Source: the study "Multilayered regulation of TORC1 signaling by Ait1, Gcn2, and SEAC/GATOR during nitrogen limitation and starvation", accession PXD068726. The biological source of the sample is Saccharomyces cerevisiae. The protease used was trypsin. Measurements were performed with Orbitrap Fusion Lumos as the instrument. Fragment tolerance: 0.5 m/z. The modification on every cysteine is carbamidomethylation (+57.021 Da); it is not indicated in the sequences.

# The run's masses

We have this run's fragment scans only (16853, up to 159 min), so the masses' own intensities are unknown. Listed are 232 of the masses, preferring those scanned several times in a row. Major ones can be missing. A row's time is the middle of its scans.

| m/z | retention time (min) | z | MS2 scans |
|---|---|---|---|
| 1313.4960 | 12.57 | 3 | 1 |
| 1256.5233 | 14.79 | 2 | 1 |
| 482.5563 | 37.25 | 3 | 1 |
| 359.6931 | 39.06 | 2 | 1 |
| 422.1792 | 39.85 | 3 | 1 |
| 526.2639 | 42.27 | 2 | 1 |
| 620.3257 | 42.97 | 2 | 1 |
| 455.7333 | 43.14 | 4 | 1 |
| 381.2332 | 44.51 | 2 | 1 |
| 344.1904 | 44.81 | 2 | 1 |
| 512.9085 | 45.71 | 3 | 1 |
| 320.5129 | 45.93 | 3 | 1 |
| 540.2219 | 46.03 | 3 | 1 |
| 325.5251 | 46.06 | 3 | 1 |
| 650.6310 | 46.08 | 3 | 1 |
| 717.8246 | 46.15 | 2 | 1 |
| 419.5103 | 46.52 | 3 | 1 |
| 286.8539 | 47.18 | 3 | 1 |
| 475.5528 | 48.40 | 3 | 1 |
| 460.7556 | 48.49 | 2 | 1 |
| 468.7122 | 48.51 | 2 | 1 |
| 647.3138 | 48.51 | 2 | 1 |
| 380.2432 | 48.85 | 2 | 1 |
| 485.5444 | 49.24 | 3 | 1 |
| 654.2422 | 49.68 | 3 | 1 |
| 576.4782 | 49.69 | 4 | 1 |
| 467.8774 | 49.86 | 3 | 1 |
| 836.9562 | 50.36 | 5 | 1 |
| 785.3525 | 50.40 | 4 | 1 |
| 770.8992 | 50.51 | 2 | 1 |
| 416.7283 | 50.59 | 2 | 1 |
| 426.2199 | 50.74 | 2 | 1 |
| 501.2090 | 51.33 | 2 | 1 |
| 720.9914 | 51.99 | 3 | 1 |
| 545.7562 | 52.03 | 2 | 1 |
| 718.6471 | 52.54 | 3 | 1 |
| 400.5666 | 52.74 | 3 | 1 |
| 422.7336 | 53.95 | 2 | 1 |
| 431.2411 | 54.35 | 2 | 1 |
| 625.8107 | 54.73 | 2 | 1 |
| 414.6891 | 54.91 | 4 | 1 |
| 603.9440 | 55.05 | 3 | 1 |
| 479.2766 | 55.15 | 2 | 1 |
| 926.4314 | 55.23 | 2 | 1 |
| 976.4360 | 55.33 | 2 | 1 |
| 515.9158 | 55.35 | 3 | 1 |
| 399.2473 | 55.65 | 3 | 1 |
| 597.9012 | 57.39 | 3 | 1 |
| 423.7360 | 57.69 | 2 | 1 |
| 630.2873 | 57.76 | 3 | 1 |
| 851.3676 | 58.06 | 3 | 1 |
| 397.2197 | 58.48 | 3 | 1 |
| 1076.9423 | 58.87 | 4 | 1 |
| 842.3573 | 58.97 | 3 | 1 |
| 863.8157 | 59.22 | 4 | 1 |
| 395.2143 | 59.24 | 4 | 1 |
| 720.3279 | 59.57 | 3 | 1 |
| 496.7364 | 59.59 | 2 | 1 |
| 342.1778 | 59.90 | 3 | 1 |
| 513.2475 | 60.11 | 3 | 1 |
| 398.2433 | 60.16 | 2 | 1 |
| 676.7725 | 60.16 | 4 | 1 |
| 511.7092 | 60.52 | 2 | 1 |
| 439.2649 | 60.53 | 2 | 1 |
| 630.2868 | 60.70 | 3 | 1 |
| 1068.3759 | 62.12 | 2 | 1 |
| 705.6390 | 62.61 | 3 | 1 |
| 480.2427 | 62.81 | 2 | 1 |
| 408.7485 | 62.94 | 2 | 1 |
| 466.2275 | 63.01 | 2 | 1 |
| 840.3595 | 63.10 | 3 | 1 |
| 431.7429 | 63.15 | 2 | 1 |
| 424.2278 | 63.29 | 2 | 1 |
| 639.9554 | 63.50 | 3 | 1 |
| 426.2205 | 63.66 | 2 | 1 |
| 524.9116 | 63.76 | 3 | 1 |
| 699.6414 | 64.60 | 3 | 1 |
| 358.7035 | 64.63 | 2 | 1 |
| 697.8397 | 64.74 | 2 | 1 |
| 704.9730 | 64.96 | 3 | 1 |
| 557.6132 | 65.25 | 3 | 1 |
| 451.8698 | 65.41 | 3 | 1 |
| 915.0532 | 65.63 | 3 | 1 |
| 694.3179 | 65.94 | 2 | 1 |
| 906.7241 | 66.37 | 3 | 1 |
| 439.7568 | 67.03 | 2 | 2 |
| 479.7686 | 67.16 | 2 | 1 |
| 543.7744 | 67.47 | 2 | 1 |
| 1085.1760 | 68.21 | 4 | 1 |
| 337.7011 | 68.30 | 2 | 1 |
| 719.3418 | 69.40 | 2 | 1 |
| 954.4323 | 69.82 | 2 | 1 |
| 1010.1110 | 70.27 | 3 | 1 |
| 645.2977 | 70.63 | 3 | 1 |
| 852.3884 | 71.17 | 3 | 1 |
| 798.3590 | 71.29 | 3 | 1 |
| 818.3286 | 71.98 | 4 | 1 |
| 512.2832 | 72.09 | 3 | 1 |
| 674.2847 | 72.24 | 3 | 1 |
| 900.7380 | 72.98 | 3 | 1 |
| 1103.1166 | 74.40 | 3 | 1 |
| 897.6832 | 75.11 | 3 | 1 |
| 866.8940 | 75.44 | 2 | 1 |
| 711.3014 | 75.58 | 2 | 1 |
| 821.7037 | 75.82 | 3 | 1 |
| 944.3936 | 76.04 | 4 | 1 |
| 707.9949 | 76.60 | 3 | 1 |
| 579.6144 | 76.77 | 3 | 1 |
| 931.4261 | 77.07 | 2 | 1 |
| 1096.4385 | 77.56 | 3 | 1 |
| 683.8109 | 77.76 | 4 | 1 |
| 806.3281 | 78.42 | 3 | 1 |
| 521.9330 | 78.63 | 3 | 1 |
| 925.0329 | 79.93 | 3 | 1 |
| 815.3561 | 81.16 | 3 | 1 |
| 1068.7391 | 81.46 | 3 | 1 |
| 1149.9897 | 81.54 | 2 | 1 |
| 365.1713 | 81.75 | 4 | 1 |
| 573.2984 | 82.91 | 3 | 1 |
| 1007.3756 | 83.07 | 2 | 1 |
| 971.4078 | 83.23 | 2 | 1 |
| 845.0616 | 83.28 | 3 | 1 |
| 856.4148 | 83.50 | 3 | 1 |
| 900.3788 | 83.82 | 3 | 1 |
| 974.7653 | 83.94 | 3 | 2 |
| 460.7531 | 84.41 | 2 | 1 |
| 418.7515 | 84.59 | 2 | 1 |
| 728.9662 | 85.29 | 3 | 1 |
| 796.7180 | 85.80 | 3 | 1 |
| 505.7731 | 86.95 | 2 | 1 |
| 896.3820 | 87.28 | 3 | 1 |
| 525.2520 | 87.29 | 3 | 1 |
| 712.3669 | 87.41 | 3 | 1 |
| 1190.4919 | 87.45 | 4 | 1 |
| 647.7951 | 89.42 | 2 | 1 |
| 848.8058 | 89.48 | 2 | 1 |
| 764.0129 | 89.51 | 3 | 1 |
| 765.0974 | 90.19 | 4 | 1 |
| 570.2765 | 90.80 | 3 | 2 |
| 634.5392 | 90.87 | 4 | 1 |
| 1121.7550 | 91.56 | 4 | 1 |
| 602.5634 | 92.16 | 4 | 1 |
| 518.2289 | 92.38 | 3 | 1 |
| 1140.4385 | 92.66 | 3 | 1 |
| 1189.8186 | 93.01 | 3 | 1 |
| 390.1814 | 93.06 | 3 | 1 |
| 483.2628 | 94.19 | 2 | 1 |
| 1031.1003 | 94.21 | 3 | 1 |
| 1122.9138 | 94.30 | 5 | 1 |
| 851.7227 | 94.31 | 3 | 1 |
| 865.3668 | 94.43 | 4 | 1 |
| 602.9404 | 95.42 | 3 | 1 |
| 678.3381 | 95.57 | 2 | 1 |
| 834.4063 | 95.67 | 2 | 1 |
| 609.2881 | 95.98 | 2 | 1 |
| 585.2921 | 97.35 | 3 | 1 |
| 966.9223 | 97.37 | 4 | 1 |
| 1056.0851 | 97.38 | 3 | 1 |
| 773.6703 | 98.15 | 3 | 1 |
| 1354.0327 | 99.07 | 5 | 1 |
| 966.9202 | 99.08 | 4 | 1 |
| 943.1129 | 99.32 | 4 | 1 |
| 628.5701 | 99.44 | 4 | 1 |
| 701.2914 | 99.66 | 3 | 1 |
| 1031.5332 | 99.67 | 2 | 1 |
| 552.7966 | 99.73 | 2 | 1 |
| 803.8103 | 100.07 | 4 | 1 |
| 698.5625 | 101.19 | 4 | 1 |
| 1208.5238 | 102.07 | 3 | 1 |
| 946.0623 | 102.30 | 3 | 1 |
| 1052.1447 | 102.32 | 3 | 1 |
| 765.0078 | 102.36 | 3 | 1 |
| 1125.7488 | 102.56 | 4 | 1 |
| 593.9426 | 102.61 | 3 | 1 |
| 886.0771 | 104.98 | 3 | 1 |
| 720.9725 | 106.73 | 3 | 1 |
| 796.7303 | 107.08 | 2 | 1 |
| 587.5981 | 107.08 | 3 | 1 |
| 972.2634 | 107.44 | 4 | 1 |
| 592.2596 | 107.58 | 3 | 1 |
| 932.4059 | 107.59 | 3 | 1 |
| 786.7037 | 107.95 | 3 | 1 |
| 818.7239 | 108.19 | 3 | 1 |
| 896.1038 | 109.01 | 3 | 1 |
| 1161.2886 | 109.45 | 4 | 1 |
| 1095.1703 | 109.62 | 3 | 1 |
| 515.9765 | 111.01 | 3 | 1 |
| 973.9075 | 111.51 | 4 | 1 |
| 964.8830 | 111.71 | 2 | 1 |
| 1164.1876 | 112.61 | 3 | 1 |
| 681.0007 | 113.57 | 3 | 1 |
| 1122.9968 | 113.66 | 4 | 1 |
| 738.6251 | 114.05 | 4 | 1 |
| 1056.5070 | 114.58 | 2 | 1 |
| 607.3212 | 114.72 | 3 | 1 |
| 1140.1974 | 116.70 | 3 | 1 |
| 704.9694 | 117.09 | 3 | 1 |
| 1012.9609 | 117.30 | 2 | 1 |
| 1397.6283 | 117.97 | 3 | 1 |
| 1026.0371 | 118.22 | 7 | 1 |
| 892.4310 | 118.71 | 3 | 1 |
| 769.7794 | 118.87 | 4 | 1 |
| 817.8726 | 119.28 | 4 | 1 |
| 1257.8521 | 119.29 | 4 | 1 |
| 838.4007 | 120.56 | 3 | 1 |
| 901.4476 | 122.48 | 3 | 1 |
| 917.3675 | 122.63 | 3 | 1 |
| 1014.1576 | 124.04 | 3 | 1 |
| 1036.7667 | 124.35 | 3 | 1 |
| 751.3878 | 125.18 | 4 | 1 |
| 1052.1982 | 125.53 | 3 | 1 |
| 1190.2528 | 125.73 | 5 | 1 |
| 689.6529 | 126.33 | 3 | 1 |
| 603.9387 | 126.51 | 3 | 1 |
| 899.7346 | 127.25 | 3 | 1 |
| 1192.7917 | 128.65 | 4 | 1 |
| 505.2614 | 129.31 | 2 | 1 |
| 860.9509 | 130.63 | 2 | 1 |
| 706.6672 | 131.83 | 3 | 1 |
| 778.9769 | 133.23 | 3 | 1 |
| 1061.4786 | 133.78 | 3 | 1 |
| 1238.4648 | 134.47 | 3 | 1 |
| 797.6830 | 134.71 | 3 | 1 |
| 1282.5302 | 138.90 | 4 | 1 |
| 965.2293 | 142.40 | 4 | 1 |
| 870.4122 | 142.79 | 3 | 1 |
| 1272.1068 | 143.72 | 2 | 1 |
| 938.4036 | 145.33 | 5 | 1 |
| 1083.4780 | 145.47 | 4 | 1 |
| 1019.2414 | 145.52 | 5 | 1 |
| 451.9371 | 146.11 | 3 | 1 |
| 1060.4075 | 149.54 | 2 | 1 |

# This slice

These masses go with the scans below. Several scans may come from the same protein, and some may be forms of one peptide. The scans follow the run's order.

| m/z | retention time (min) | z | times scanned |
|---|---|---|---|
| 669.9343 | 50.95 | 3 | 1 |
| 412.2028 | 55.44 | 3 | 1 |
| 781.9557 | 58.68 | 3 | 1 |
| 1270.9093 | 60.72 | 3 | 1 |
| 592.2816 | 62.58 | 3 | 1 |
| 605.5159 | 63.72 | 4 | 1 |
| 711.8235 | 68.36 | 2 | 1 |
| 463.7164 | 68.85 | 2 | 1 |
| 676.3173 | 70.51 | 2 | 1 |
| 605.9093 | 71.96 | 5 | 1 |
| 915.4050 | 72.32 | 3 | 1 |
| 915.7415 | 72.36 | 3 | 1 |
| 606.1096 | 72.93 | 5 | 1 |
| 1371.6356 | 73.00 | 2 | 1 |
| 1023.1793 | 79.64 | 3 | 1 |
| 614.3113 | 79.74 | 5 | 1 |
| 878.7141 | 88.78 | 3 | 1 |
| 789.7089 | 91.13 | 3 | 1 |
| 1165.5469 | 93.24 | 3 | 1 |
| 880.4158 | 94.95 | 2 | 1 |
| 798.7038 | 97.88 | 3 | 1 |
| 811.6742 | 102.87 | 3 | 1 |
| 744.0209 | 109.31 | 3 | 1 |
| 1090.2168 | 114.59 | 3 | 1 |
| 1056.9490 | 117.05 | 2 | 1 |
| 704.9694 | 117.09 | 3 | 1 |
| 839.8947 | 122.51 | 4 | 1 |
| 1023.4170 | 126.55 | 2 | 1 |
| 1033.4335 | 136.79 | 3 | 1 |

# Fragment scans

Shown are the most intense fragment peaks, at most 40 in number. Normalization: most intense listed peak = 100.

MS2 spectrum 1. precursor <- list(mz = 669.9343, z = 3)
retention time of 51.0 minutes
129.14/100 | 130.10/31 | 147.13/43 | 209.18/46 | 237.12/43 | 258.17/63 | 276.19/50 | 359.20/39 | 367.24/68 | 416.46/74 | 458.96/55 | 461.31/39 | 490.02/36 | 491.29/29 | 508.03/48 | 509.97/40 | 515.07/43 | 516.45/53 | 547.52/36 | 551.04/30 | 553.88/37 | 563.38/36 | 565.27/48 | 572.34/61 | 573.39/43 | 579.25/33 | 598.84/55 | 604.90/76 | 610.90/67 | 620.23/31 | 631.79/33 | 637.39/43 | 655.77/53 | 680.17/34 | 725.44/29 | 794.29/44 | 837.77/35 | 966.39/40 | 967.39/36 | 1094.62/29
Fragment matches: [(129.14, "y1-18"), (147.13, "y1"), (209.18, "a2"), (237.12, "b2"), (276.19, "y2"), (565.27, "y5"), (572.34, "b9^2"), (637.39, "precursor-98^3"), (680.17, "y6"), (794.29, "y7"), (966.39, "y9")]
Best match: HVSRS(ph)S(ph)DITANDSSDEK, 0.40 or HVS(ph)RSS(ph)DITANDSSDEK, 0.35 or HVS(ph)RS(ph)SDITANDSSDEK, 0.20
The doubt is over which residue is modified.
From: Serine/threonine-protein kinase SKY1 (SKY1, Q03656)

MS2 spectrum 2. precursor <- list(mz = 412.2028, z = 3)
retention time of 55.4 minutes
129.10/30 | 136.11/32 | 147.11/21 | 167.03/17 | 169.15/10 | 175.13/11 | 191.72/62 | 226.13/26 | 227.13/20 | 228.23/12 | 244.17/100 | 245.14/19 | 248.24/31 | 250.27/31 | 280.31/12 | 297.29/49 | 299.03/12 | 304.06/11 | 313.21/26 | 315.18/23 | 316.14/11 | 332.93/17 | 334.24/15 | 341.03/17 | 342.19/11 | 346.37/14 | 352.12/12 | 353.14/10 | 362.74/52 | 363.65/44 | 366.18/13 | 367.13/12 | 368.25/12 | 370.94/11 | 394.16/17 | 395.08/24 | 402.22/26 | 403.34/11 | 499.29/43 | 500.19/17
Fragment matches: [(129.10, "y1-18"), (147.11, "y1"), (226.13, "b2-18 or y2-18"), (244.17, "y2 or b2"), (250.27, "y5^2"), (297.29, "y3-18"), (315.18, "y3"), (368.25, "b7-98^2"), (394.16, "b3-17"), (402.22, "y4"), (499.29, "y5"), (500.19, "y5 M+1")]
Best match: SRS(ph)PLDPSAPK, 0.90 or S(ph)RSPLDPSAPK, 0.05
The doubt is over which residue is modified.
From: Protein ATP11, mitochondrial (ATP11, P32453)

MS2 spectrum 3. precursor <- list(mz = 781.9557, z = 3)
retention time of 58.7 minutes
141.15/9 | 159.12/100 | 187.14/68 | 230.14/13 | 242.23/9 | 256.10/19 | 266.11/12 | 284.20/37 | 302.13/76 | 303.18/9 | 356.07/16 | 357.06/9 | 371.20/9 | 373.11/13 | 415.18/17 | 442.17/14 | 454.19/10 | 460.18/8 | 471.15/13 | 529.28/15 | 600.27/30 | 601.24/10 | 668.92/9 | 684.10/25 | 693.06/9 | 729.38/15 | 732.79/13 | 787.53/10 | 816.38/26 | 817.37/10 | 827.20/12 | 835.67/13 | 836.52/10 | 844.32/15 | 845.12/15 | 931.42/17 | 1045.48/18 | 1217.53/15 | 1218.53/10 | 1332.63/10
Fragment matches: [(159.12, "a2"), (187.14, "b2"), (266.11, "y2-18"), (284.20, "y2"), (302.13, "b3"), (373.11, "b4"), (415.18, "y3"), (442.17, "b5-18"), (460.18, "b5"), (529.28, "y4"), (600.27, "y5"), (729.38, "y6"), (787.53, "y15-98^2"), (816.38, "y7"), (817.37, "y7 M+1"), (844.32, "y16-98^2"), (931.42, "y8"), (1045.48, "y9"), (1217.53, "y11"), (1218.53, "y11 M+1"), (1332.63, "y12")]
Best match: DADASVNS(ph)GDDGDNDSEANMHK, 0.99
From: Serine/threonine-protein kinase HAL5 (HAL5, P38970)

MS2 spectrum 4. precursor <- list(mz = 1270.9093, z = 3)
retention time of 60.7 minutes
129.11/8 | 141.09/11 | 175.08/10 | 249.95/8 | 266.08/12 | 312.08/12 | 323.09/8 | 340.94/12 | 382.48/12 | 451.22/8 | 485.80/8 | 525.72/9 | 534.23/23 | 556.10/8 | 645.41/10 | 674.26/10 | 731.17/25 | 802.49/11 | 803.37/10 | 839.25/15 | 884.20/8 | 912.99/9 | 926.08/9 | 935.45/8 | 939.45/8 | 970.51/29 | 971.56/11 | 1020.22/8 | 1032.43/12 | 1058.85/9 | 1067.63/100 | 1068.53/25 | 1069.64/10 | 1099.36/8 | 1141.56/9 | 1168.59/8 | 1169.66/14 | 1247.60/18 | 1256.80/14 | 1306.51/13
Fragment matches: [(175.08, "y1"), (534.23, "y10^2"), (926.08, "y18-98^2"), (939.45, "y17^2"), (970.51, "y9"), (971.56, "y9 M+1"), (1032.43, "b9"), (1067.63, "y10"), (1068.53, "y10 M+1"), (1169.66, "y12-98"), (1306.51, "b23-18^2")]
Best match: NNFNQGVEEDPLNDQFAS(ph)SRSLSLPS(ph)SGADAVKR as its M+1 isotope, 0.10 or NNFNQGVEEDPLNDQFASSRSLS(ph)LPS(ph)SGADAVKR as its M+1 isotope, 0.10 or NNFNQGVEEDPLNDQFASSRS(ph)LSLPS(ph)SGADAVKR as its M+1 isotope, 0.10 or NNFNQGVEEDPLNDQFASS(ph)RSLSLPS(ph)SGADAVKR as its M+1 isotope, 0.10 or something unlisted, 0.60
The doubt is over which residue is modified.
From: Uncharacterized protein YBR225W (YBR225W, P38321), if the peptide is right

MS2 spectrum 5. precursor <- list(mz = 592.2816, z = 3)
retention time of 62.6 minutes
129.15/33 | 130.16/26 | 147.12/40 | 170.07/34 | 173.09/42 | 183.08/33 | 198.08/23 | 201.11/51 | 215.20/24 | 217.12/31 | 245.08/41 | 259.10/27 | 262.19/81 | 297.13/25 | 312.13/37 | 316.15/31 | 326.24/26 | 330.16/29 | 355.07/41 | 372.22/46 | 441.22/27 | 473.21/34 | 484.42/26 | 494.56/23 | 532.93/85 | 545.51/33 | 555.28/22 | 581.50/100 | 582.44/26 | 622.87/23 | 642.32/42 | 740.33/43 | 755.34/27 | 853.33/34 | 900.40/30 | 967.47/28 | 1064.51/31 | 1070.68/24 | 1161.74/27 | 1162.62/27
Fragment matches: [(129.15, "y1-18"), (147.12, "y1"), (262.19, "y2"), (297.13, "y5-98^2"), (967.47, "b9-17")]
Best match: DNTLCAVIPVS(ph)VYDK as its M+1 isotope, 0.40 or DNT(ph)LCAVIPVSVYDK as its M+1 isotope, 0.05 or something unlisted, 0.55
The doubt is over which residue is modified.
From: Protein ATP11, mitochondrial (ATP11, P32453), if the peptide is right

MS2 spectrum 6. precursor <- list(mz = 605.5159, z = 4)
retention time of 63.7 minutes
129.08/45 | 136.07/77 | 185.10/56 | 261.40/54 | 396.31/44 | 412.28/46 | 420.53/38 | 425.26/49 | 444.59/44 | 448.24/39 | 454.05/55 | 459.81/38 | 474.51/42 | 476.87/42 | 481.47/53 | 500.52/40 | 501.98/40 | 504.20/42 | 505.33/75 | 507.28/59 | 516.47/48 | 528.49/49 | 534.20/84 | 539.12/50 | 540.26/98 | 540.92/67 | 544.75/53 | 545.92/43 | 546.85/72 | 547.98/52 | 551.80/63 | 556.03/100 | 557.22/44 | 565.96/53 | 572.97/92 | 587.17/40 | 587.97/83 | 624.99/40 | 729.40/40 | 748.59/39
Fragment matches: [(136.07, "Y immonium"), (261.40, "y2"), (729.40, "b14^2")]
Best match: TPSYSTSSHTIAS(ph)GGNYTEHNK, 0.30 or T(ph)PSYSTSSHTIASGGNYTEHNK, 0.25 or TPSY(ph)STSSHTIASGGNYTEHNK, 0.05 or something unlisted, 0.40
The doubt is over which residue is modified.
From: Vacuolar zinc transporter COT1 (COT1, P32798), if the peptide is right

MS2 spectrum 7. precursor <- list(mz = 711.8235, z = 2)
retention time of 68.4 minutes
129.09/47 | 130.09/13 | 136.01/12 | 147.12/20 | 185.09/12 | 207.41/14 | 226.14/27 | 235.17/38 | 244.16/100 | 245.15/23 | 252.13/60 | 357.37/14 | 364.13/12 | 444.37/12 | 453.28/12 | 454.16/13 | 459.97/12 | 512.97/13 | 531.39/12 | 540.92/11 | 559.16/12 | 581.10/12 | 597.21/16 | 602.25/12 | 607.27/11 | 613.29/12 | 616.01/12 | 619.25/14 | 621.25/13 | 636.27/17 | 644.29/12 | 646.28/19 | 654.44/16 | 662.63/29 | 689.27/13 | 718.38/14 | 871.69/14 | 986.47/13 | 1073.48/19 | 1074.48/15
Fragment matches: [(129.09, "y1-18"), (147.12, "y1"), (226.14, "y2-18"), (235.17, "b2-17"), (244.16, "y2"), (252.13, "b2"), (357.37, "y3"), (444.37, "y4"), (454.16, "b4"), (531.39, "y5"), (602.25, "y6"), (621.25, "b5"), (636.27, "b6-98"), (689.27, "y7"), (986.47, "y10-98"), (1073.48, "y11-98"), (1074.48, "y11-98 M+1")]
Best match: NHSDS(ph)ISASSLPK, 0.55 or NHSDSIS(ph)ASSLPK, 0.35 or NHS(ph)DSISASSLPK, 0.05
The doubt is over which residue is modified.
From: Serine/threonine-protein kinase HAL5 (HAL5, P38970)

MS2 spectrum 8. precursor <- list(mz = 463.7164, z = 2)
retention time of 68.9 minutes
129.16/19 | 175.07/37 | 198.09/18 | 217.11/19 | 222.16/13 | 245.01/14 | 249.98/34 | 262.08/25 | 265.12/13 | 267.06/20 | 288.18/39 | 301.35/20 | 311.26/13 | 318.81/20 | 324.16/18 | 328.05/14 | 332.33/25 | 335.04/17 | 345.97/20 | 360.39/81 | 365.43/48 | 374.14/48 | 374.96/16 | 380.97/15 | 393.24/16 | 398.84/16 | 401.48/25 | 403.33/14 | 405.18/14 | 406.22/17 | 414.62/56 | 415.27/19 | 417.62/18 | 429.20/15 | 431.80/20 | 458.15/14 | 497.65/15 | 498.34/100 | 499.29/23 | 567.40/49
Fragment matches: [(175.07, "y1"), (245.01, "b2-17"), (249.98, "y4^2"), (262.08, "b2"), (288.18, "y2"), (414.62, "precursor-98^2"), (429.20, "b3"), (498.34, "y4"), (499.29, "y4 M+1"), (567.40, "y5-98")]
Best match: M(ox)NS(ph)PILR, 0.75 or something unlisted, 0.25
From: Protein DSE1 (DSE1, P40077), if the peptide is right

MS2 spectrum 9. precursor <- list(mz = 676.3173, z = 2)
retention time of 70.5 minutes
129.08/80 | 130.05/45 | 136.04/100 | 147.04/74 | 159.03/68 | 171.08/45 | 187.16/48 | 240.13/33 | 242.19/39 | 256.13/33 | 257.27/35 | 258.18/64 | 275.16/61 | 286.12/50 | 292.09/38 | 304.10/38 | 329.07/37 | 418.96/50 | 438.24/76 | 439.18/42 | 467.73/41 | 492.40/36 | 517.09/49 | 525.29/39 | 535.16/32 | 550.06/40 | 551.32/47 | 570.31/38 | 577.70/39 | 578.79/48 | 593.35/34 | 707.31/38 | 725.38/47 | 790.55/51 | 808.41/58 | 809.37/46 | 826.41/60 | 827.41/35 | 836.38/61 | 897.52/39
Fragment matches: [(129.08, "y1-18"), (136.04, "Y immonium"), (147.04, "y1"), (159.03, "a2"), (187.16, "b2"), (256.13, "b3-98"), (275.16, "y2"), (438.24, "y3"), (551.32, "y4"), (725.38, "y6"), (826.41, "y7"), (827.41, "y7 M+1"), (897.52, "y8")]
Best match: VSS(ph)TATSSIYQK, 0.70 or VS(ph)STATSSIYQK, 0.20 or VSST(ph)ATSSIYQK, 0.10
The doubt is over which residue is modified.
From: Suppressor of yeast profilin deletion (SYP1, P25623)

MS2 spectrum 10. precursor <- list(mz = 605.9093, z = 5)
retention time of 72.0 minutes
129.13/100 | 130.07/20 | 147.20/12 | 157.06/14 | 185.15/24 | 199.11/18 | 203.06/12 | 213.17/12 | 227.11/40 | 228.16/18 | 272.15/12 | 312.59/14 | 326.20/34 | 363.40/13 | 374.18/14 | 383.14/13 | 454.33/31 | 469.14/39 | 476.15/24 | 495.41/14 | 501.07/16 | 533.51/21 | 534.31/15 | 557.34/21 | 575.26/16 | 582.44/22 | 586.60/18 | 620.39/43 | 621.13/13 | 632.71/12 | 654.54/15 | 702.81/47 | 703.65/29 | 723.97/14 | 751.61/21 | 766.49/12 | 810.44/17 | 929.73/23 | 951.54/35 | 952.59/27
Fragment matches: [(129.13, "y1-18"), (147.20, "y1"), (185.15, "b2-18"), (203.06, "b2"), (272.15, "b3-98"), (363.40, "y6^2"), (374.18, "y3"), (586.60, "precursor-98^5"), (620.39, "y16^3"), (654.54, "y11^2"), (702.81, "y12^2"), (810.44, "y21^3"), (929.73, "y16^2"), (951.54, "y8"), (952.59, "y8 M+1")]
Best match: SDS(ph)EVNQEAKPEVKPEVKPETHINLK, 0.80 or S(ph)DSEVNQEAKPEVKPEVKPETHINLK, 0.10
The doubt is over which residue is modified.
From: Ubiquitin-like protein SMT3 (SMT3, Q12306)

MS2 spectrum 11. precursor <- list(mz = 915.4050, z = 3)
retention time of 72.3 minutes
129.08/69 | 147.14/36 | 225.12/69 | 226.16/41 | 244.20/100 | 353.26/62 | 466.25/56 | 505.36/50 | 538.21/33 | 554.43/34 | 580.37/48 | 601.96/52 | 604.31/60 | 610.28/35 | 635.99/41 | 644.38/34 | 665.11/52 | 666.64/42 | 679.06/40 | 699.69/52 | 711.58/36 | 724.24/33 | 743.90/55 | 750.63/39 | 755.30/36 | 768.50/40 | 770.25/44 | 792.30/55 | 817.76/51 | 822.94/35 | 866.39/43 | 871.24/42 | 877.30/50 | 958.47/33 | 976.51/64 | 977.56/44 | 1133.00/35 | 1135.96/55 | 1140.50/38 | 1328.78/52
Fragment matches: [(129.08, "y1-18"), (147.14, "y1"), (225.12, "b2"), (244.20, "y2"), (353.26, "b3"), (466.25, "b4"), (505.36, "y5"), (665.11, "y13^2 or y14-98^2"), (976.51, "y10"), (977.56, "y10 M+1")]
Best match: HSQLASTSHTTS(ph)PSVS(ph)PSISSSSSPK, 0.35 or HSQLASTS(ph)HTTSPSVS(ph)PSISSSSSPK, 0.05 or something unlisted, 0.60
The doubt is over which residue is modified.
From: Uncharacterized protein YBR225W (YBR225W, P38321), if the peptide is right

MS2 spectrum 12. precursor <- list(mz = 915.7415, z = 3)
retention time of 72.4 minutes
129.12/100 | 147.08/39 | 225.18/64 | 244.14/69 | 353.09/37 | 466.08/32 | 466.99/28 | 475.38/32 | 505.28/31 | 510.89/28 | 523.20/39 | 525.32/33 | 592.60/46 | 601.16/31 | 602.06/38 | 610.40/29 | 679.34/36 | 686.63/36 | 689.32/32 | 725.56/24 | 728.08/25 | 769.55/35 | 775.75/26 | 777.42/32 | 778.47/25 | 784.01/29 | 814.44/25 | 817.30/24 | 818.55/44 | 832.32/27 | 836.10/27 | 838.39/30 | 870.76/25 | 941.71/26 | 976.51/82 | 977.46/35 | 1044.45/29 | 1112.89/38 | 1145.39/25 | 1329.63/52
Fragment matches: [(129.12, "y1-18"), (147.08, "y1"), (225.18, "b2"), (244.14, "y2"), (353.09, "b3"), (475.38, "b9^2"), (505.28, "y5"), (679.34, "y7"), (689.32, "b19^3"), (725.56, "b7"), (836.10, "b16-98^2"), (976.51, "y10"), (977.46, "y10 M+1"), (1329.63, "y13")]
Best match: HSQLASTSHTTS(ph)PSVS(ph)PSISSSSSPK as its M+1 isotope, 0.60 or HSQLASTSHTT(ph)SPSVS(ph)PSISSSSSPK as its M+1 isotope, 0.10 or HSQLASTSHT(ph)TSPSVS(ph)PSISSSSSPK as its M+1 isotope, 0.05 or HSQLASTSHTTSPS(ph)VS(ph)PSISSSSSPK as its M+1 isotope, 0.05 or something unlisted, 0.20
The doubt is over which residue is modified.
From: Uncharacterized protein YBR225W (YBR225W, P38321), if the peptide is right

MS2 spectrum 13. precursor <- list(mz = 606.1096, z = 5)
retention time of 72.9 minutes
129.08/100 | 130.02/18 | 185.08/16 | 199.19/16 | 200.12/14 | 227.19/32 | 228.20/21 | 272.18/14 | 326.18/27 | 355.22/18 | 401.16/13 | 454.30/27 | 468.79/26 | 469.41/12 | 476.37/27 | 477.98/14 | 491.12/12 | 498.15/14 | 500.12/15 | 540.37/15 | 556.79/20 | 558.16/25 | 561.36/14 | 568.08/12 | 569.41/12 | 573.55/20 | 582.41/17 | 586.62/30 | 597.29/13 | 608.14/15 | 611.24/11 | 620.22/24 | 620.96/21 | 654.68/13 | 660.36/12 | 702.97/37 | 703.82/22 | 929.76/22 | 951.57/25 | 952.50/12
Fragment matches: [(129.08, "y1-18"), (185.08, "b2-98"), (272.18, "b3-98"), (401.16, "b4-98"), (469.41, "y4-18"), (500.12, "b5-98"), (540.37, "y9^2"), (586.62, "precursor-98^5"), (620.22, "y16^3"), (702.97, "y12^2"), (929.76, "y16^2"), (951.57, "y8"), (952.50, "y8 M+1")]
Best match: S(ph)DSEVNQEAKPEVKPEVKPETHINLK as its M+1 isotope, 0.50 or SDS(ph)EVNQEAKPEVKPEVKPETHINLK as its M+1 isotope, 0.40
The doubt is over which residue is modified.
From: Ubiquitin-like protein SMT3 (SMT3, Q12306)

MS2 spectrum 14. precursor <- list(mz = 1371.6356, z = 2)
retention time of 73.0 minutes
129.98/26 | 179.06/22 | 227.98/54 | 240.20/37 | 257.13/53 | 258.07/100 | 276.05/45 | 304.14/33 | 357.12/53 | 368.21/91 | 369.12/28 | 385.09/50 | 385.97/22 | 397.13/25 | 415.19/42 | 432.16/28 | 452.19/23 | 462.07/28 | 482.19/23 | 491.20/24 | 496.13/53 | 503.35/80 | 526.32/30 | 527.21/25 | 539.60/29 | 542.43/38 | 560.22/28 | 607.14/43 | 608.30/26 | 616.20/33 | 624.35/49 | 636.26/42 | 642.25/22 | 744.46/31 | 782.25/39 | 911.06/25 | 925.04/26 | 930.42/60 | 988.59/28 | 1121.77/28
Fragment matches: [(129.98, "y1-17"), (276.05, "y2"), (397.13, "b4-18"), (415.19, "b4"), (503.35, "y4"), (616.20, "y5"), (744.46, "y6"), (782.25, "b7-17"), (930.42, "y8")]
Best match: DGNQQQQQQQQQEENGEQINLEK as its M+1 isotope, 0.90
From: Serine/threonine-protein kinase HAL5 (HAL5, P38970)

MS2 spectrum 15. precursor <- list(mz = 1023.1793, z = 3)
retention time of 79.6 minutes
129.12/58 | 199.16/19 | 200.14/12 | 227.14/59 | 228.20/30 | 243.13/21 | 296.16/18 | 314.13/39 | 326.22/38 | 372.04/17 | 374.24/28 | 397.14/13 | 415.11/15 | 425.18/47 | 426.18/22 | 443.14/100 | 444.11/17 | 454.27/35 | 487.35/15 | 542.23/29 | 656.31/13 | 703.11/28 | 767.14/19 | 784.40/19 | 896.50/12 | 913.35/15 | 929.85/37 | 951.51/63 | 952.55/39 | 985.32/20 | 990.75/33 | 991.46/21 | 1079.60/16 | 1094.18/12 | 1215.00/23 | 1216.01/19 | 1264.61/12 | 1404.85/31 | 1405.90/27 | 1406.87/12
Fragment matches: [(129.12, "y1-18"), (227.14, "b2-98"), (243.13, "y2-17"), (314.13, "b3-98"), (374.24, "y3"), (443.14, "b4-98"), (444.11, "b4-98 M+1"), (487.35, "y4"), (542.23, "b5-98"), (656.31, "b6-98"), (703.11, "y12^2"), (767.14, "y13^2"), (784.40, "b7-98"), (896.50, "b16-98^2"), (913.35, "b8-98"), (929.85, "y16^2"), (951.51, "y8"), (952.55, "y8 M+1"), (990.75, "precursor-98^3"), (1079.60, "y9"), (1215.00, "y21^2"), (1264.61, "y22^2"), (1404.85, "y12 or b24^2")]
Best match: (ac)-S(ph)DSEVNQEAKPEVKPEVKPETHINLK, 0.50 or (ac)-SDS(ph)EVNQEAKPEVKPEVKPETHINLK, 0.50
The doubt is over which residue is modified.
From: Ubiquitin-like protein SMT3 (SMT3, Q12306)

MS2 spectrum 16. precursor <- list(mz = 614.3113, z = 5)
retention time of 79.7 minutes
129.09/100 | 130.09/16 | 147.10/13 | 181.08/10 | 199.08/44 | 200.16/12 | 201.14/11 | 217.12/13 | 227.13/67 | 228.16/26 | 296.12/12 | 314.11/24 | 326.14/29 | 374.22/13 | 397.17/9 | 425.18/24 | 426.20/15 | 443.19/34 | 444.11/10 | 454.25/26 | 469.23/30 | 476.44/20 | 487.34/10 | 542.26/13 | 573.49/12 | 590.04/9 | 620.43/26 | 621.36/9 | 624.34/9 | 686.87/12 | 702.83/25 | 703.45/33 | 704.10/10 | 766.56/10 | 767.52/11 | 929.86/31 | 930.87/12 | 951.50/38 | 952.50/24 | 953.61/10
Fragment matches: [(129.09, "y1-18"), (147.10, "y1"), (227.13, "b2-98"), (314.11, "b3-98"), (374.22, "y3"), (443.19, "b4-98"), (444.11, "b4-98 M+1"), (469.23, "y4-18"), (476.44, "y8^2"), (487.34, "y4"), (542.26, "b5-98"), (590.04, "y10^2"), (624.34, "y5"), (702.83, "y12^2"), (929.86, "y16^2"), (951.50, "y8"), (952.50, "y8 M+1")]
Best match: (ac)-S(ph)DSEVNQEAKPEVKPEVKPETHINLK, 0.70 or (ac)-SDS(ph)EVNQEAKPEVKPEVKPETHINLK, 0.30
The doubt is over which residue is modified.
From: Ubiquitin-like protein SMT3 (SMT3, Q12306)

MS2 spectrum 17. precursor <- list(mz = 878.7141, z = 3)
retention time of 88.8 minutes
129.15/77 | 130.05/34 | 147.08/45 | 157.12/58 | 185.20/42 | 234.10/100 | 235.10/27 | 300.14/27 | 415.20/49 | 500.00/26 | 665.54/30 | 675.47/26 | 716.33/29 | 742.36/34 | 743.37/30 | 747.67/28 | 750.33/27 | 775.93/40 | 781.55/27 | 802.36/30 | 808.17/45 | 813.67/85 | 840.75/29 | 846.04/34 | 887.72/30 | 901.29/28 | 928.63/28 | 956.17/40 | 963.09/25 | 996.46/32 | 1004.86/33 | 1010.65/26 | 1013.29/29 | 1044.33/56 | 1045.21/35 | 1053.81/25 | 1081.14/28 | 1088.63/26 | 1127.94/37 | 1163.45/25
Fragment matches: [(129.15, "y1-18"), (147.08, "y1"), (157.12, "a2"), (185.20, "b2"), (234.10, "y2"), (300.14, "b3"), (415.20, "b4"), (665.54, "y7"), (716.33, "b13-98^2"), (747.67, "y15-98^2"), (846.04, "precursor-98^3"), (901.29, "b16-98^2"), (1053.81, "y19^2")]
Best match: LADDLFSNS(ph)SRRSS(ph)DSAASSSVSK, 0.10 or LADDLFSNS(ph)SRRSSDS(ph)AASSSVSK, 0.10 or LADDLFSNSSRRS(ph)S(ph)DSAASSSVSK, 0.05 or LADDLFSNSSRRS(ph)SDS(ph)AASSSVSK, 0.05 or something unlisted, 0.70
The doubt is over which residue is modified.
From: Uncharacterized protein YBR225W (YBR225W, P38321), if the peptide is right

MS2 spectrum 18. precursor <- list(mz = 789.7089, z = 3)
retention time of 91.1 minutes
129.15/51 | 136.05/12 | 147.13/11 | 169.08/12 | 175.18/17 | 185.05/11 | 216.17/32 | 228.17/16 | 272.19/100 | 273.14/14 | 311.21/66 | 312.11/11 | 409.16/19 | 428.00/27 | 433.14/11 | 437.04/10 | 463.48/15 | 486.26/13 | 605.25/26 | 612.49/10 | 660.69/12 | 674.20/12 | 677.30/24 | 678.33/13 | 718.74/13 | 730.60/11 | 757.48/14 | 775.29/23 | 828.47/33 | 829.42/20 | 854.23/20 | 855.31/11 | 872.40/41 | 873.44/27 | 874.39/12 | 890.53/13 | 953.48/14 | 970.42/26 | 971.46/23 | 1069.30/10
Fragment matches: [(129.15, "y1-18"), (147.13, "y1"), (216.17, "b2"), (311.21, "b3-18"), (409.16, "b4-17"), (428.00, "y4"), (433.14, "y12^3"), (854.23, "y9-98"), (855.31, "y9-98 M+1"), (872.40, "y17-98^2"), (953.48, "b9-17")]
Best match: KSIPVIM(ox)QGVDVMGKAS(ph)TGS(ph)GK as its M+1 isotope, 0.45 or KSIPVIM(ox)QGVDVMGKAS(ph)T(ph)GSGK as its M+1 isotope, 0.15 or KSIPVIM(ox)QGVDVMGKAST(ph)GS(ph)GK as its M+1 isotope, 0.15 or KS(ph)IPVIM(ox)QGVDVMGKASTGS(ph)GK as its M+1 isotope, 0.05 or something unlisted, 0.20
The doubt is over which residue is modified.
From: ATP-dependent RNA helicase MAK5 (MAK5, P38112)

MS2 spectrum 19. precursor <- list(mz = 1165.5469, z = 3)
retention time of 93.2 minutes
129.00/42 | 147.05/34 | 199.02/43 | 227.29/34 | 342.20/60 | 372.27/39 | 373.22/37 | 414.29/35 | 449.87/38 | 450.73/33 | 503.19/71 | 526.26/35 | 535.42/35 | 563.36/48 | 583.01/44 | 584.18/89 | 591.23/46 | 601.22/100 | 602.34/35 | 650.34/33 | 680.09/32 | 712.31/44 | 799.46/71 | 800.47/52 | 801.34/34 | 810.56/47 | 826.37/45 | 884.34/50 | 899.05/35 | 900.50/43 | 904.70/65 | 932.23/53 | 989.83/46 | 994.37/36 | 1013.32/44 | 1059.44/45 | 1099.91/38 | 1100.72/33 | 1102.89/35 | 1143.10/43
Fragment matches: [(147.05, "y1"), (601.22, "y5"), (602.34, "y5 M+1"), (799.46, "y7"), (900.50, "y8"), (1013.32, "b21^2 or y9")]
Best match: HQM(ox)DLGDSSANGNANGASAPNGPTISLTPTPNENK as its M+1 isotope, 0.55 or something unlisted, 0.45
From: GTP-binding protein YPT31/YPT8 (YPT31, P38555), if the peptide is right

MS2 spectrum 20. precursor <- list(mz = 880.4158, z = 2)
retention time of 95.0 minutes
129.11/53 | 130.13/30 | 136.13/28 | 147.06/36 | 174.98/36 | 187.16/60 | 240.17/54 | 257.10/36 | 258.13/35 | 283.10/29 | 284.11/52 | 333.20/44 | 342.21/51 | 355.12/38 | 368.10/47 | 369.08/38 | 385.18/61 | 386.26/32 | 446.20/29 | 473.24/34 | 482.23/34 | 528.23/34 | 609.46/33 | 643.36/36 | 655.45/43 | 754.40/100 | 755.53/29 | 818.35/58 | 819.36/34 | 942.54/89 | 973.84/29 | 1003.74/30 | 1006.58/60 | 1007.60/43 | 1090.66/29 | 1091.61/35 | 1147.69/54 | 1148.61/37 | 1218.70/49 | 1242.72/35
Fragment matches: none made
Best match: unassigned

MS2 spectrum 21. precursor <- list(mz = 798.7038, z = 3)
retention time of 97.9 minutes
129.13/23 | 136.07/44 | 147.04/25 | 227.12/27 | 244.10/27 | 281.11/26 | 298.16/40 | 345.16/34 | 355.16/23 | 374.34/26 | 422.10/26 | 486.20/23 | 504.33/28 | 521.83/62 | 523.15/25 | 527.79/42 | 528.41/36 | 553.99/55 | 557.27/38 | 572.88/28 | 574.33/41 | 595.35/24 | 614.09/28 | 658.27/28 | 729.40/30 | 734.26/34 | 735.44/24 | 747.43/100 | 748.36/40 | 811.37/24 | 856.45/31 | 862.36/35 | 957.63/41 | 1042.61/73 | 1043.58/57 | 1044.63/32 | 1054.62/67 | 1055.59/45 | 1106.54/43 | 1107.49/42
Fragment matches: [(129.13, "y1-18"), (147.04, "y1"), (227.12, "y2-17"), (244.10, "y2"), (298.16, "b3-98"), (345.16, "y3"), (374.34, "y7^2"), (527.79, "y10^2"), (747.43, "y7"), (748.36, "y7 M+1"), (856.45, "y17^2"), (957.63, "y9"), (1054.62, "y10"), (1055.59, "y10 M+1")]
Best match: S(ph)NNWTPGEASDTPPLPPHATPK, 0.60 or SNNWT(ph)PGEASDTPPLPPHATPK, 0.25 or something unlisted, 0.15
The doubt is over which residue is modified.
From: Suppressor of yeast profilin deletion (SYP1, P25623)

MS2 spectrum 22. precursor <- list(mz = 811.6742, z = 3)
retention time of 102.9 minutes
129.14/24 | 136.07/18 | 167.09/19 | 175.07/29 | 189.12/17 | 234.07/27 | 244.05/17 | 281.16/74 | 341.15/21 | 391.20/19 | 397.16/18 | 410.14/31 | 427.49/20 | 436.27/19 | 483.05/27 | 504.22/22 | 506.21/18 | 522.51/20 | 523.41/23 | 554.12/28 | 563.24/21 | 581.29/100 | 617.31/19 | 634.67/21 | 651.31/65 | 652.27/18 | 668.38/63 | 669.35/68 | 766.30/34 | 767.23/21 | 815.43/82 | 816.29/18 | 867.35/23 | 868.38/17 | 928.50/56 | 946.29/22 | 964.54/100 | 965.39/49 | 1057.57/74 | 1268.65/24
Fragment matches: [(175.07, "y1"), (391.20, "y3"), (504.22, "y4"), (617.31, "b6"), (651.31, "y5"), (652.27, "y5 M+1"), (669.35, "b12-18^2"), (766.30, "y6"), (767.23, "y6 M+1"), (867.35, "y7"), (964.54, "y8")]
Best match: GSDKDNNS(ph)VEDNNPTDFLTDR, 0.75 or GS(ph)DKDNNSVEDNNPTDFLTDR, 0.15
The doubt is over which residue is modified.
From: Uncharacterized protein YBL086C (YBL086C, P38177)

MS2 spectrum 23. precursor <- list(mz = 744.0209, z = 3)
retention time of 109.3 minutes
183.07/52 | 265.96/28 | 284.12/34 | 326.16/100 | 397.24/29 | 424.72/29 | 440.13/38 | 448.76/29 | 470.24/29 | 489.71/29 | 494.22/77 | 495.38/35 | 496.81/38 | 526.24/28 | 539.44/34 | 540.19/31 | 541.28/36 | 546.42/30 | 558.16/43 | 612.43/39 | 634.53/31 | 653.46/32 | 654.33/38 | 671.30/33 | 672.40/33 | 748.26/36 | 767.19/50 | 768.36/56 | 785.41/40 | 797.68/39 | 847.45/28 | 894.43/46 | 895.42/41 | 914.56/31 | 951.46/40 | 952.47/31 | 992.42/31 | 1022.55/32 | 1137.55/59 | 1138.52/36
Fragment matches: [(284.12, "y2"), (397.24, "y3"), (494.22, "y4"), (496.81, "y8^2"), (540.19, "b5-18"), (558.16, "b5"), (634.53, "y17^3"), (671.30, "b6"), (785.41, "b15^2 or b7"), (894.43, "y8-98 or y16^2"), (895.42, "y7"), (992.42, "y8")]
Best match: QNSNNINPLDAGPSFS(ph)PLHK, 0.95
From: Transcriptional activator/repressor GIS1 (GIS1, Q03833)

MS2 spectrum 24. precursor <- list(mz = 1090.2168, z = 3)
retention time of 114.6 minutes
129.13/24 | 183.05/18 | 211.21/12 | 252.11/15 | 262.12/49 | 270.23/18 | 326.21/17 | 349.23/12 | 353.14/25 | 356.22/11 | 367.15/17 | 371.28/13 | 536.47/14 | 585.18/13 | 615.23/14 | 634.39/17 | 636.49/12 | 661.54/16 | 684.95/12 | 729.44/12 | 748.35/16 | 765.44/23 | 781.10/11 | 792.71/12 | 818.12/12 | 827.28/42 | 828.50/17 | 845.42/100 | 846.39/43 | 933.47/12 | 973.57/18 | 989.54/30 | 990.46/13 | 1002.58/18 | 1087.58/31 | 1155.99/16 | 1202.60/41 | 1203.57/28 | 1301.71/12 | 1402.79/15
Fragment matches: [(262.12, "y2"), (636.49, "b6"), (661.54, "y6"), (748.35, "y7"), (765.44, "b7"), (845.42, "y8"), (846.39, "y8 M+1"), (933.47, "b9"), (973.57, "y9"), (1002.58, "b10-98"), (1087.58, "y10"), (1202.60, "y11"), (1203.57, "y11 M+1"), (1301.71, "y12"), (1402.79, "y13")]
Best match: TKPLPVEPAS(ph)PSISLPTATVDNQPSGQVDSR, 0.55 or TKPLPVEPASPSISLPT(ph)ATVDNQPSGQVDSR, 0.15 or TKPLPVEPASPSIS(ph)LPTATVDNQPSGQVDSR, 0.10 or TKPLPVEPASPS(ph)ISLPTATVDNQPSGQVDSR, 0.05 or something unlisted, 0.15
The doubt is over which residue is modified.
From: Suppressor of yeast profilin deletion (SYP1, P25623)

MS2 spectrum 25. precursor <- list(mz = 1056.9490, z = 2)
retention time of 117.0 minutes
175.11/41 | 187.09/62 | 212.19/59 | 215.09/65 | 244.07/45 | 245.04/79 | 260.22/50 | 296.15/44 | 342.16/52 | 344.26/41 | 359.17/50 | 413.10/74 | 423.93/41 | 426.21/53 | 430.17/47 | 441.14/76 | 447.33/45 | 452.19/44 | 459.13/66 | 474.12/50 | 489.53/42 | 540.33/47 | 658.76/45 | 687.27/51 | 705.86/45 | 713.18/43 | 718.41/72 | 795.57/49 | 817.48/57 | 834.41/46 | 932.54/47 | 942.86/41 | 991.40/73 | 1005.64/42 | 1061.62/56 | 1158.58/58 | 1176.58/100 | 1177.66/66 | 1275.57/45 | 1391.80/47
Fragment matches: [(187.09, "a2"), (215.09, "b2"), (260.22, "y2"), (359.17, "y3"), (718.41, "y6"), (817.48, "y7"), (932.54, "y8"), (1061.62, "y9"), (1176.58, "y10"), (1177.66, "y10 M+1"), (1275.57, "y11")]
Best match: LTDPS(ph)EDVDEDVDEDVLK, 0.85 or LT(ph)DPSEDVDEDVDEDVLK, 0.15
The doubt is over which residue is modified.
From: ATP-dependent RNA helicase MAK5 (MAK5, P38112)

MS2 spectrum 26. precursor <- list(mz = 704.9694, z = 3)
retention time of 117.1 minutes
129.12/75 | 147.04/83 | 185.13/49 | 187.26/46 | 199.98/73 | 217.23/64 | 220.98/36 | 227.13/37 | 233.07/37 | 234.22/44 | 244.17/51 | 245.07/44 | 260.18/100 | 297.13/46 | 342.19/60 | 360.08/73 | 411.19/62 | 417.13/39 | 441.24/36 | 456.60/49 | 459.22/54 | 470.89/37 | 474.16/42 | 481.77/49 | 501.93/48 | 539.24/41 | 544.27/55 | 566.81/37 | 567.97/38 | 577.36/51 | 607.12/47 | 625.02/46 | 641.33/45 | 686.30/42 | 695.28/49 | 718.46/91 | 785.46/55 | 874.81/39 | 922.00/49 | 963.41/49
Fragment matches: [(129.12, "y1-18"), (147.04, "y1"), (187.26, "a2"), (260.18, "y2"), (474.16, "y4"), (718.46, "y6")]
Best match: LTDPS(ph)EDVDEDVDEDVLK, 0.50 or LT(ph)DPSEDVDEDVDEDVLK, 0.35
The doubt is over which residue is modified.
From: ATP-dependent RNA helicase MAK5 (MAK5, P38112)

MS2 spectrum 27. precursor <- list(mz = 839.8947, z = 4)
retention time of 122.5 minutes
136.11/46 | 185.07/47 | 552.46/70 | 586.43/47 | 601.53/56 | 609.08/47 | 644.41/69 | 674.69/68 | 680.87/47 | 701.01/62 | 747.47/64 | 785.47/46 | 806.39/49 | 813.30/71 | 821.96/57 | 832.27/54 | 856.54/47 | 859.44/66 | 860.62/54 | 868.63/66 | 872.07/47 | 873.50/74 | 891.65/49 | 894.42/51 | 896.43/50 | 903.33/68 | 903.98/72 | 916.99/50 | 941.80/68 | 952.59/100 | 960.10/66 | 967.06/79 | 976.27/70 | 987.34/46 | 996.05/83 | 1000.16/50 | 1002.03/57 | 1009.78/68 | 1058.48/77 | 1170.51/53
Fragment matches: [(644.41, "y17^3"), (806.39, "b16^2"), (873.50, "y15^2"), (952.59, "y26^3 or y18-98^2"), (1058.48, "b10 or y19^2"), (1170.51, "b24^2")]
Best match: NSDANVDDLNLAIANAALLDASASSRS(ph)HS(ph)RK, 0.10 or NSDANVDDLNLAIANAALLDASASS(ph)RSHS(ph)RK, 0.10 or NSDANVDDLNLAIANAALLDASAS(ph)SRSHS(ph)RK, 0.10 or NSDANVDDLNLAIANAALLDASASS(ph)RS(ph)HSRK, 0.10 or something unlisted, 0.60
The doubt is over which residue is modified.
From: Sporulation protein 24 (SPO24, Q3E752), if the peptide is right

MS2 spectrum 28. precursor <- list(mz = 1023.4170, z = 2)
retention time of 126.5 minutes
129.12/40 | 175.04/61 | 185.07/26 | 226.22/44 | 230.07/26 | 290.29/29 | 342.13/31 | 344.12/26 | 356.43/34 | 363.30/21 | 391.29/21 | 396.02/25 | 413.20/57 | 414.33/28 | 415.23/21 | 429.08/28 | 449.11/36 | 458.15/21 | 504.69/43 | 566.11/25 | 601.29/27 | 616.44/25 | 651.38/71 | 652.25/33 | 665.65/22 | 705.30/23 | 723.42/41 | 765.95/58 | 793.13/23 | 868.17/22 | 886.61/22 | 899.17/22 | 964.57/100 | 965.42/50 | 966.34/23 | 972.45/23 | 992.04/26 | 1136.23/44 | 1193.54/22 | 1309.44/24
Fragment matches: [(175.04, "y1"), (230.07, "b2"), (290.29, "y2"), (344.12, "b3"), (391.29, "y3"), (413.20, "b4-98"), (651.38, "y5"), (652.25, "y5 M+1"), (964.57, "y8"), (965.42, "y8 M+1")]
Best match: DNNS(ph)VEDNNPTDFLTDR, 0.95
From: Uncharacterized protein YBL086C (YBL086C, P38177)

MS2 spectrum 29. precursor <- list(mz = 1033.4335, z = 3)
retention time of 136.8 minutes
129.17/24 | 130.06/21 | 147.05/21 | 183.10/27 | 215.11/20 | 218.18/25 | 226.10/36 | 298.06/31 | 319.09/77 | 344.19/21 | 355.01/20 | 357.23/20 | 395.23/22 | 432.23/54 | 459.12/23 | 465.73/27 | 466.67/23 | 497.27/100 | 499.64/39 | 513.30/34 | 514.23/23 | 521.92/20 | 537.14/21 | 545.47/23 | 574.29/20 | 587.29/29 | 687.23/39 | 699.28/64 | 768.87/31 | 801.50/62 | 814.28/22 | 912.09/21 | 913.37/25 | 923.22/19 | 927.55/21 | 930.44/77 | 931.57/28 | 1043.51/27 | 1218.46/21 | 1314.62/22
Fragment matches: [(129.17, "y1-18"), (147.05, "y1"), (218.18, "y2"), (298.06, "b2"), (319.09, "y3"), (344.19, "b5^2"), (432.23, "y4"), (465.73, "b7^2"), (537.14, "y10^2"), (545.47, "y5"), (574.29, "b4"), (687.23, "b5"), (801.50, "b6"), (913.37, "b7-17"), (930.44, "b7"), (931.57, "b7 M+1"), (1043.51, "b8"), (1218.46, "y12-98"), (1314.62, "b11")]
Best match: HCLYLNELEAAEGS(ph)DDESGS(ph)ESILTAK, 0.30 or HCLYLNELEAAEGSDDES(ph)GS(ph)ESILTAK, 0.25 or HCLYLNELEAAEGS(ph)DDESGSES(ph)ILTAK, 0.15 or HCLYLNELEAAEGSDDES(ph)GSES(ph)ILTAK, 0.10 or something unlisted, 0.20
The doubt is over which residue is modified.
From: Tyrosine-protein phosphatase-like protein OCA2 (OCA2, P53949), if the peptide is right

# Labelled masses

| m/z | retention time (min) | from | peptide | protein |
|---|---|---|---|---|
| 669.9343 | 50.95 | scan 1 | HVSRS(ph)S(ph)DITANDSSDEK (site uncertain) | SKY1 |
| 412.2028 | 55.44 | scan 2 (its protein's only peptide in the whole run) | SRS(ph)PLDPSAPK (site uncertain) | ATP11 (rests on one peptide) |
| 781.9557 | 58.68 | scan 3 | DADASVNS(ph)GDDGDNDSEANMHK | HAL5 |
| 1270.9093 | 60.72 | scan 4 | NNFNQGVEEDPLNDQFAS(ph)SRSLSLPS(ph)SGADAVKR as its M+1 isotope (only a guess) | YBR225W, if the peptide is right |
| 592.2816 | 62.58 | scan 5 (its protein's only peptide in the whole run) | DNTLCAVIPVS(ph)VYDK as its M+1 isotope (only a guess) | ATP11, if the peptide is right (rests on one peptide) |
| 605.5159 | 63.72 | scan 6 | TPSYSTSSHTIAS(ph)GGNYTEHNK (only a guess) | COT1, if the peptide is right |
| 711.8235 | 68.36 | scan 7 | NHSDS(ph)ISASSLPK (site uncertain) | HAL5 |
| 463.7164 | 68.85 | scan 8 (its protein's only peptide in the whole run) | M(ox)NS(ph)PILR (uncertain) | DSE1, if the peptide is right (rests on one peptide) |
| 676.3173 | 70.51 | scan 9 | VSS(ph)TATSSIYQK (site uncertain) | SYP1 |
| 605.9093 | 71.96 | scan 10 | SDS(ph)EVNQEAKPEVKPEVKPETHINLK (site uncertain) | SMT3 |
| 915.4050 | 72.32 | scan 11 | HSQLASTSHTTS(ph)PSVS(ph)PSISSSSSPK (only a guess) | YBR225W, if the peptide is right |
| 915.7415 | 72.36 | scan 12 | HSQLASTSHTTS(ph)PSVS(ph)PSISSSSSPK as its M+1 isotope (uncertain) | YBR225W, if the peptide is right |
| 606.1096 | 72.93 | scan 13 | S(ph)DSEVNQEAKPEVKPEVKPETHINLK as its M+1 isotope (site uncertain) | SMT3 |
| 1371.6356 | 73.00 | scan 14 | DGNQQQQQQQQQEENGEQINLEK as its M+1 isotope | HAL5 |
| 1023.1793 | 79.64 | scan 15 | (ac)-S(ph)DSEVNQEAKPEVKPEVKPETHINLK (site uncertain) | SMT3 |
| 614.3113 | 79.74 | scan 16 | (ac)-S(ph)DSEVNQEAKPEVKPEVKPETHINLK (site uncertain) | SMT3 |
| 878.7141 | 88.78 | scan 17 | LADDLFSNS(ph)SRRSS(ph)DSAASSSVSK (only a guess) | YBR225W, if the peptide is right |
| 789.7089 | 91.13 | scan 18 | KSIPVIM(ox)QGVDVMGKAS(ph)TGS(ph)GK as its M+1 isotope (site uncertain) | MAK5 |
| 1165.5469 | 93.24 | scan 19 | HQM(ox)DLGDSSANGNANGASAPNGPTISLTPTPNENK as its M+1 isotope (uncertain) | YPT31, if the peptide is right |
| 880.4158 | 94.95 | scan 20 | unassigned | - |
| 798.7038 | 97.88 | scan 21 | S(ph)NNWTPGEASDTPPLPPHATPK (site uncertain) | SYP1 |
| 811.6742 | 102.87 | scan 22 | GSDKDNNS(ph)VEDNNPTDFLTDR (site uncertain) | YBL086C |
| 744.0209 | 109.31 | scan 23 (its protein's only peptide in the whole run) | QNSNNINPLDAGPSFS(ph)PLHK | GIS1 (rests on one peptide) |
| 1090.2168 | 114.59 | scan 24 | TKPLPVEPAS(ph)PSISLPTATVDNQPSGQVDSR (site uncertain) | SYP1 |
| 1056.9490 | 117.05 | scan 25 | LTDPS(ph)EDVDEDVDEDVLK (site uncertain) | MAK5 |
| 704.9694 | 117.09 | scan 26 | LTDPS(ph)EDVDEDVDEDVLK (site uncertain) | MAK5 |
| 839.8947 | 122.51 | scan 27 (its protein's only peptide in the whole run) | NSDANVDDLNLAIANAALLDASASSRS(ph)HS(ph)RK (only a guess) | SPO24, if the peptide is right (rests on one peptide) |
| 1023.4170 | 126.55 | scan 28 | DNNS(ph)VEDNNPTDFLTDR | YBL086C |
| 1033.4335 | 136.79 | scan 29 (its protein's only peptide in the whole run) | HCLYLNELEAAEGS(ph)DDESGS(ph)ESILTAK (only a guess) | OCA2, if the peptide is right (rests on one peptide) |

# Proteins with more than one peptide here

- Scans 3, 7 and 14: 3 peptides of Serine/threonine-protein kinase HAL5 (HAL5, P38970). These scans cover residues 271-283, 329-350 and 366-388 of its 855 residues.
- Scans 9, 21 and 24: 3 peptides of Suppressor of yeast profilin deletion (SYP1, P25623). These scans cover residues 383-394, 405-426 and 487-517 of its 870 residues.
- Scans 18, 25 and 26: 2 peptides of ATP-dependent RNA helicase MAK5 (MAK5, P38112). These scans cover residues 134-151 and 200-221 of its 773 residues.
- Scans 22 and 28: 2 peptides of Uncharacterized protein YBL086C (YBL086C, P38177). These scans cover residues 432-452 of its 466 residues.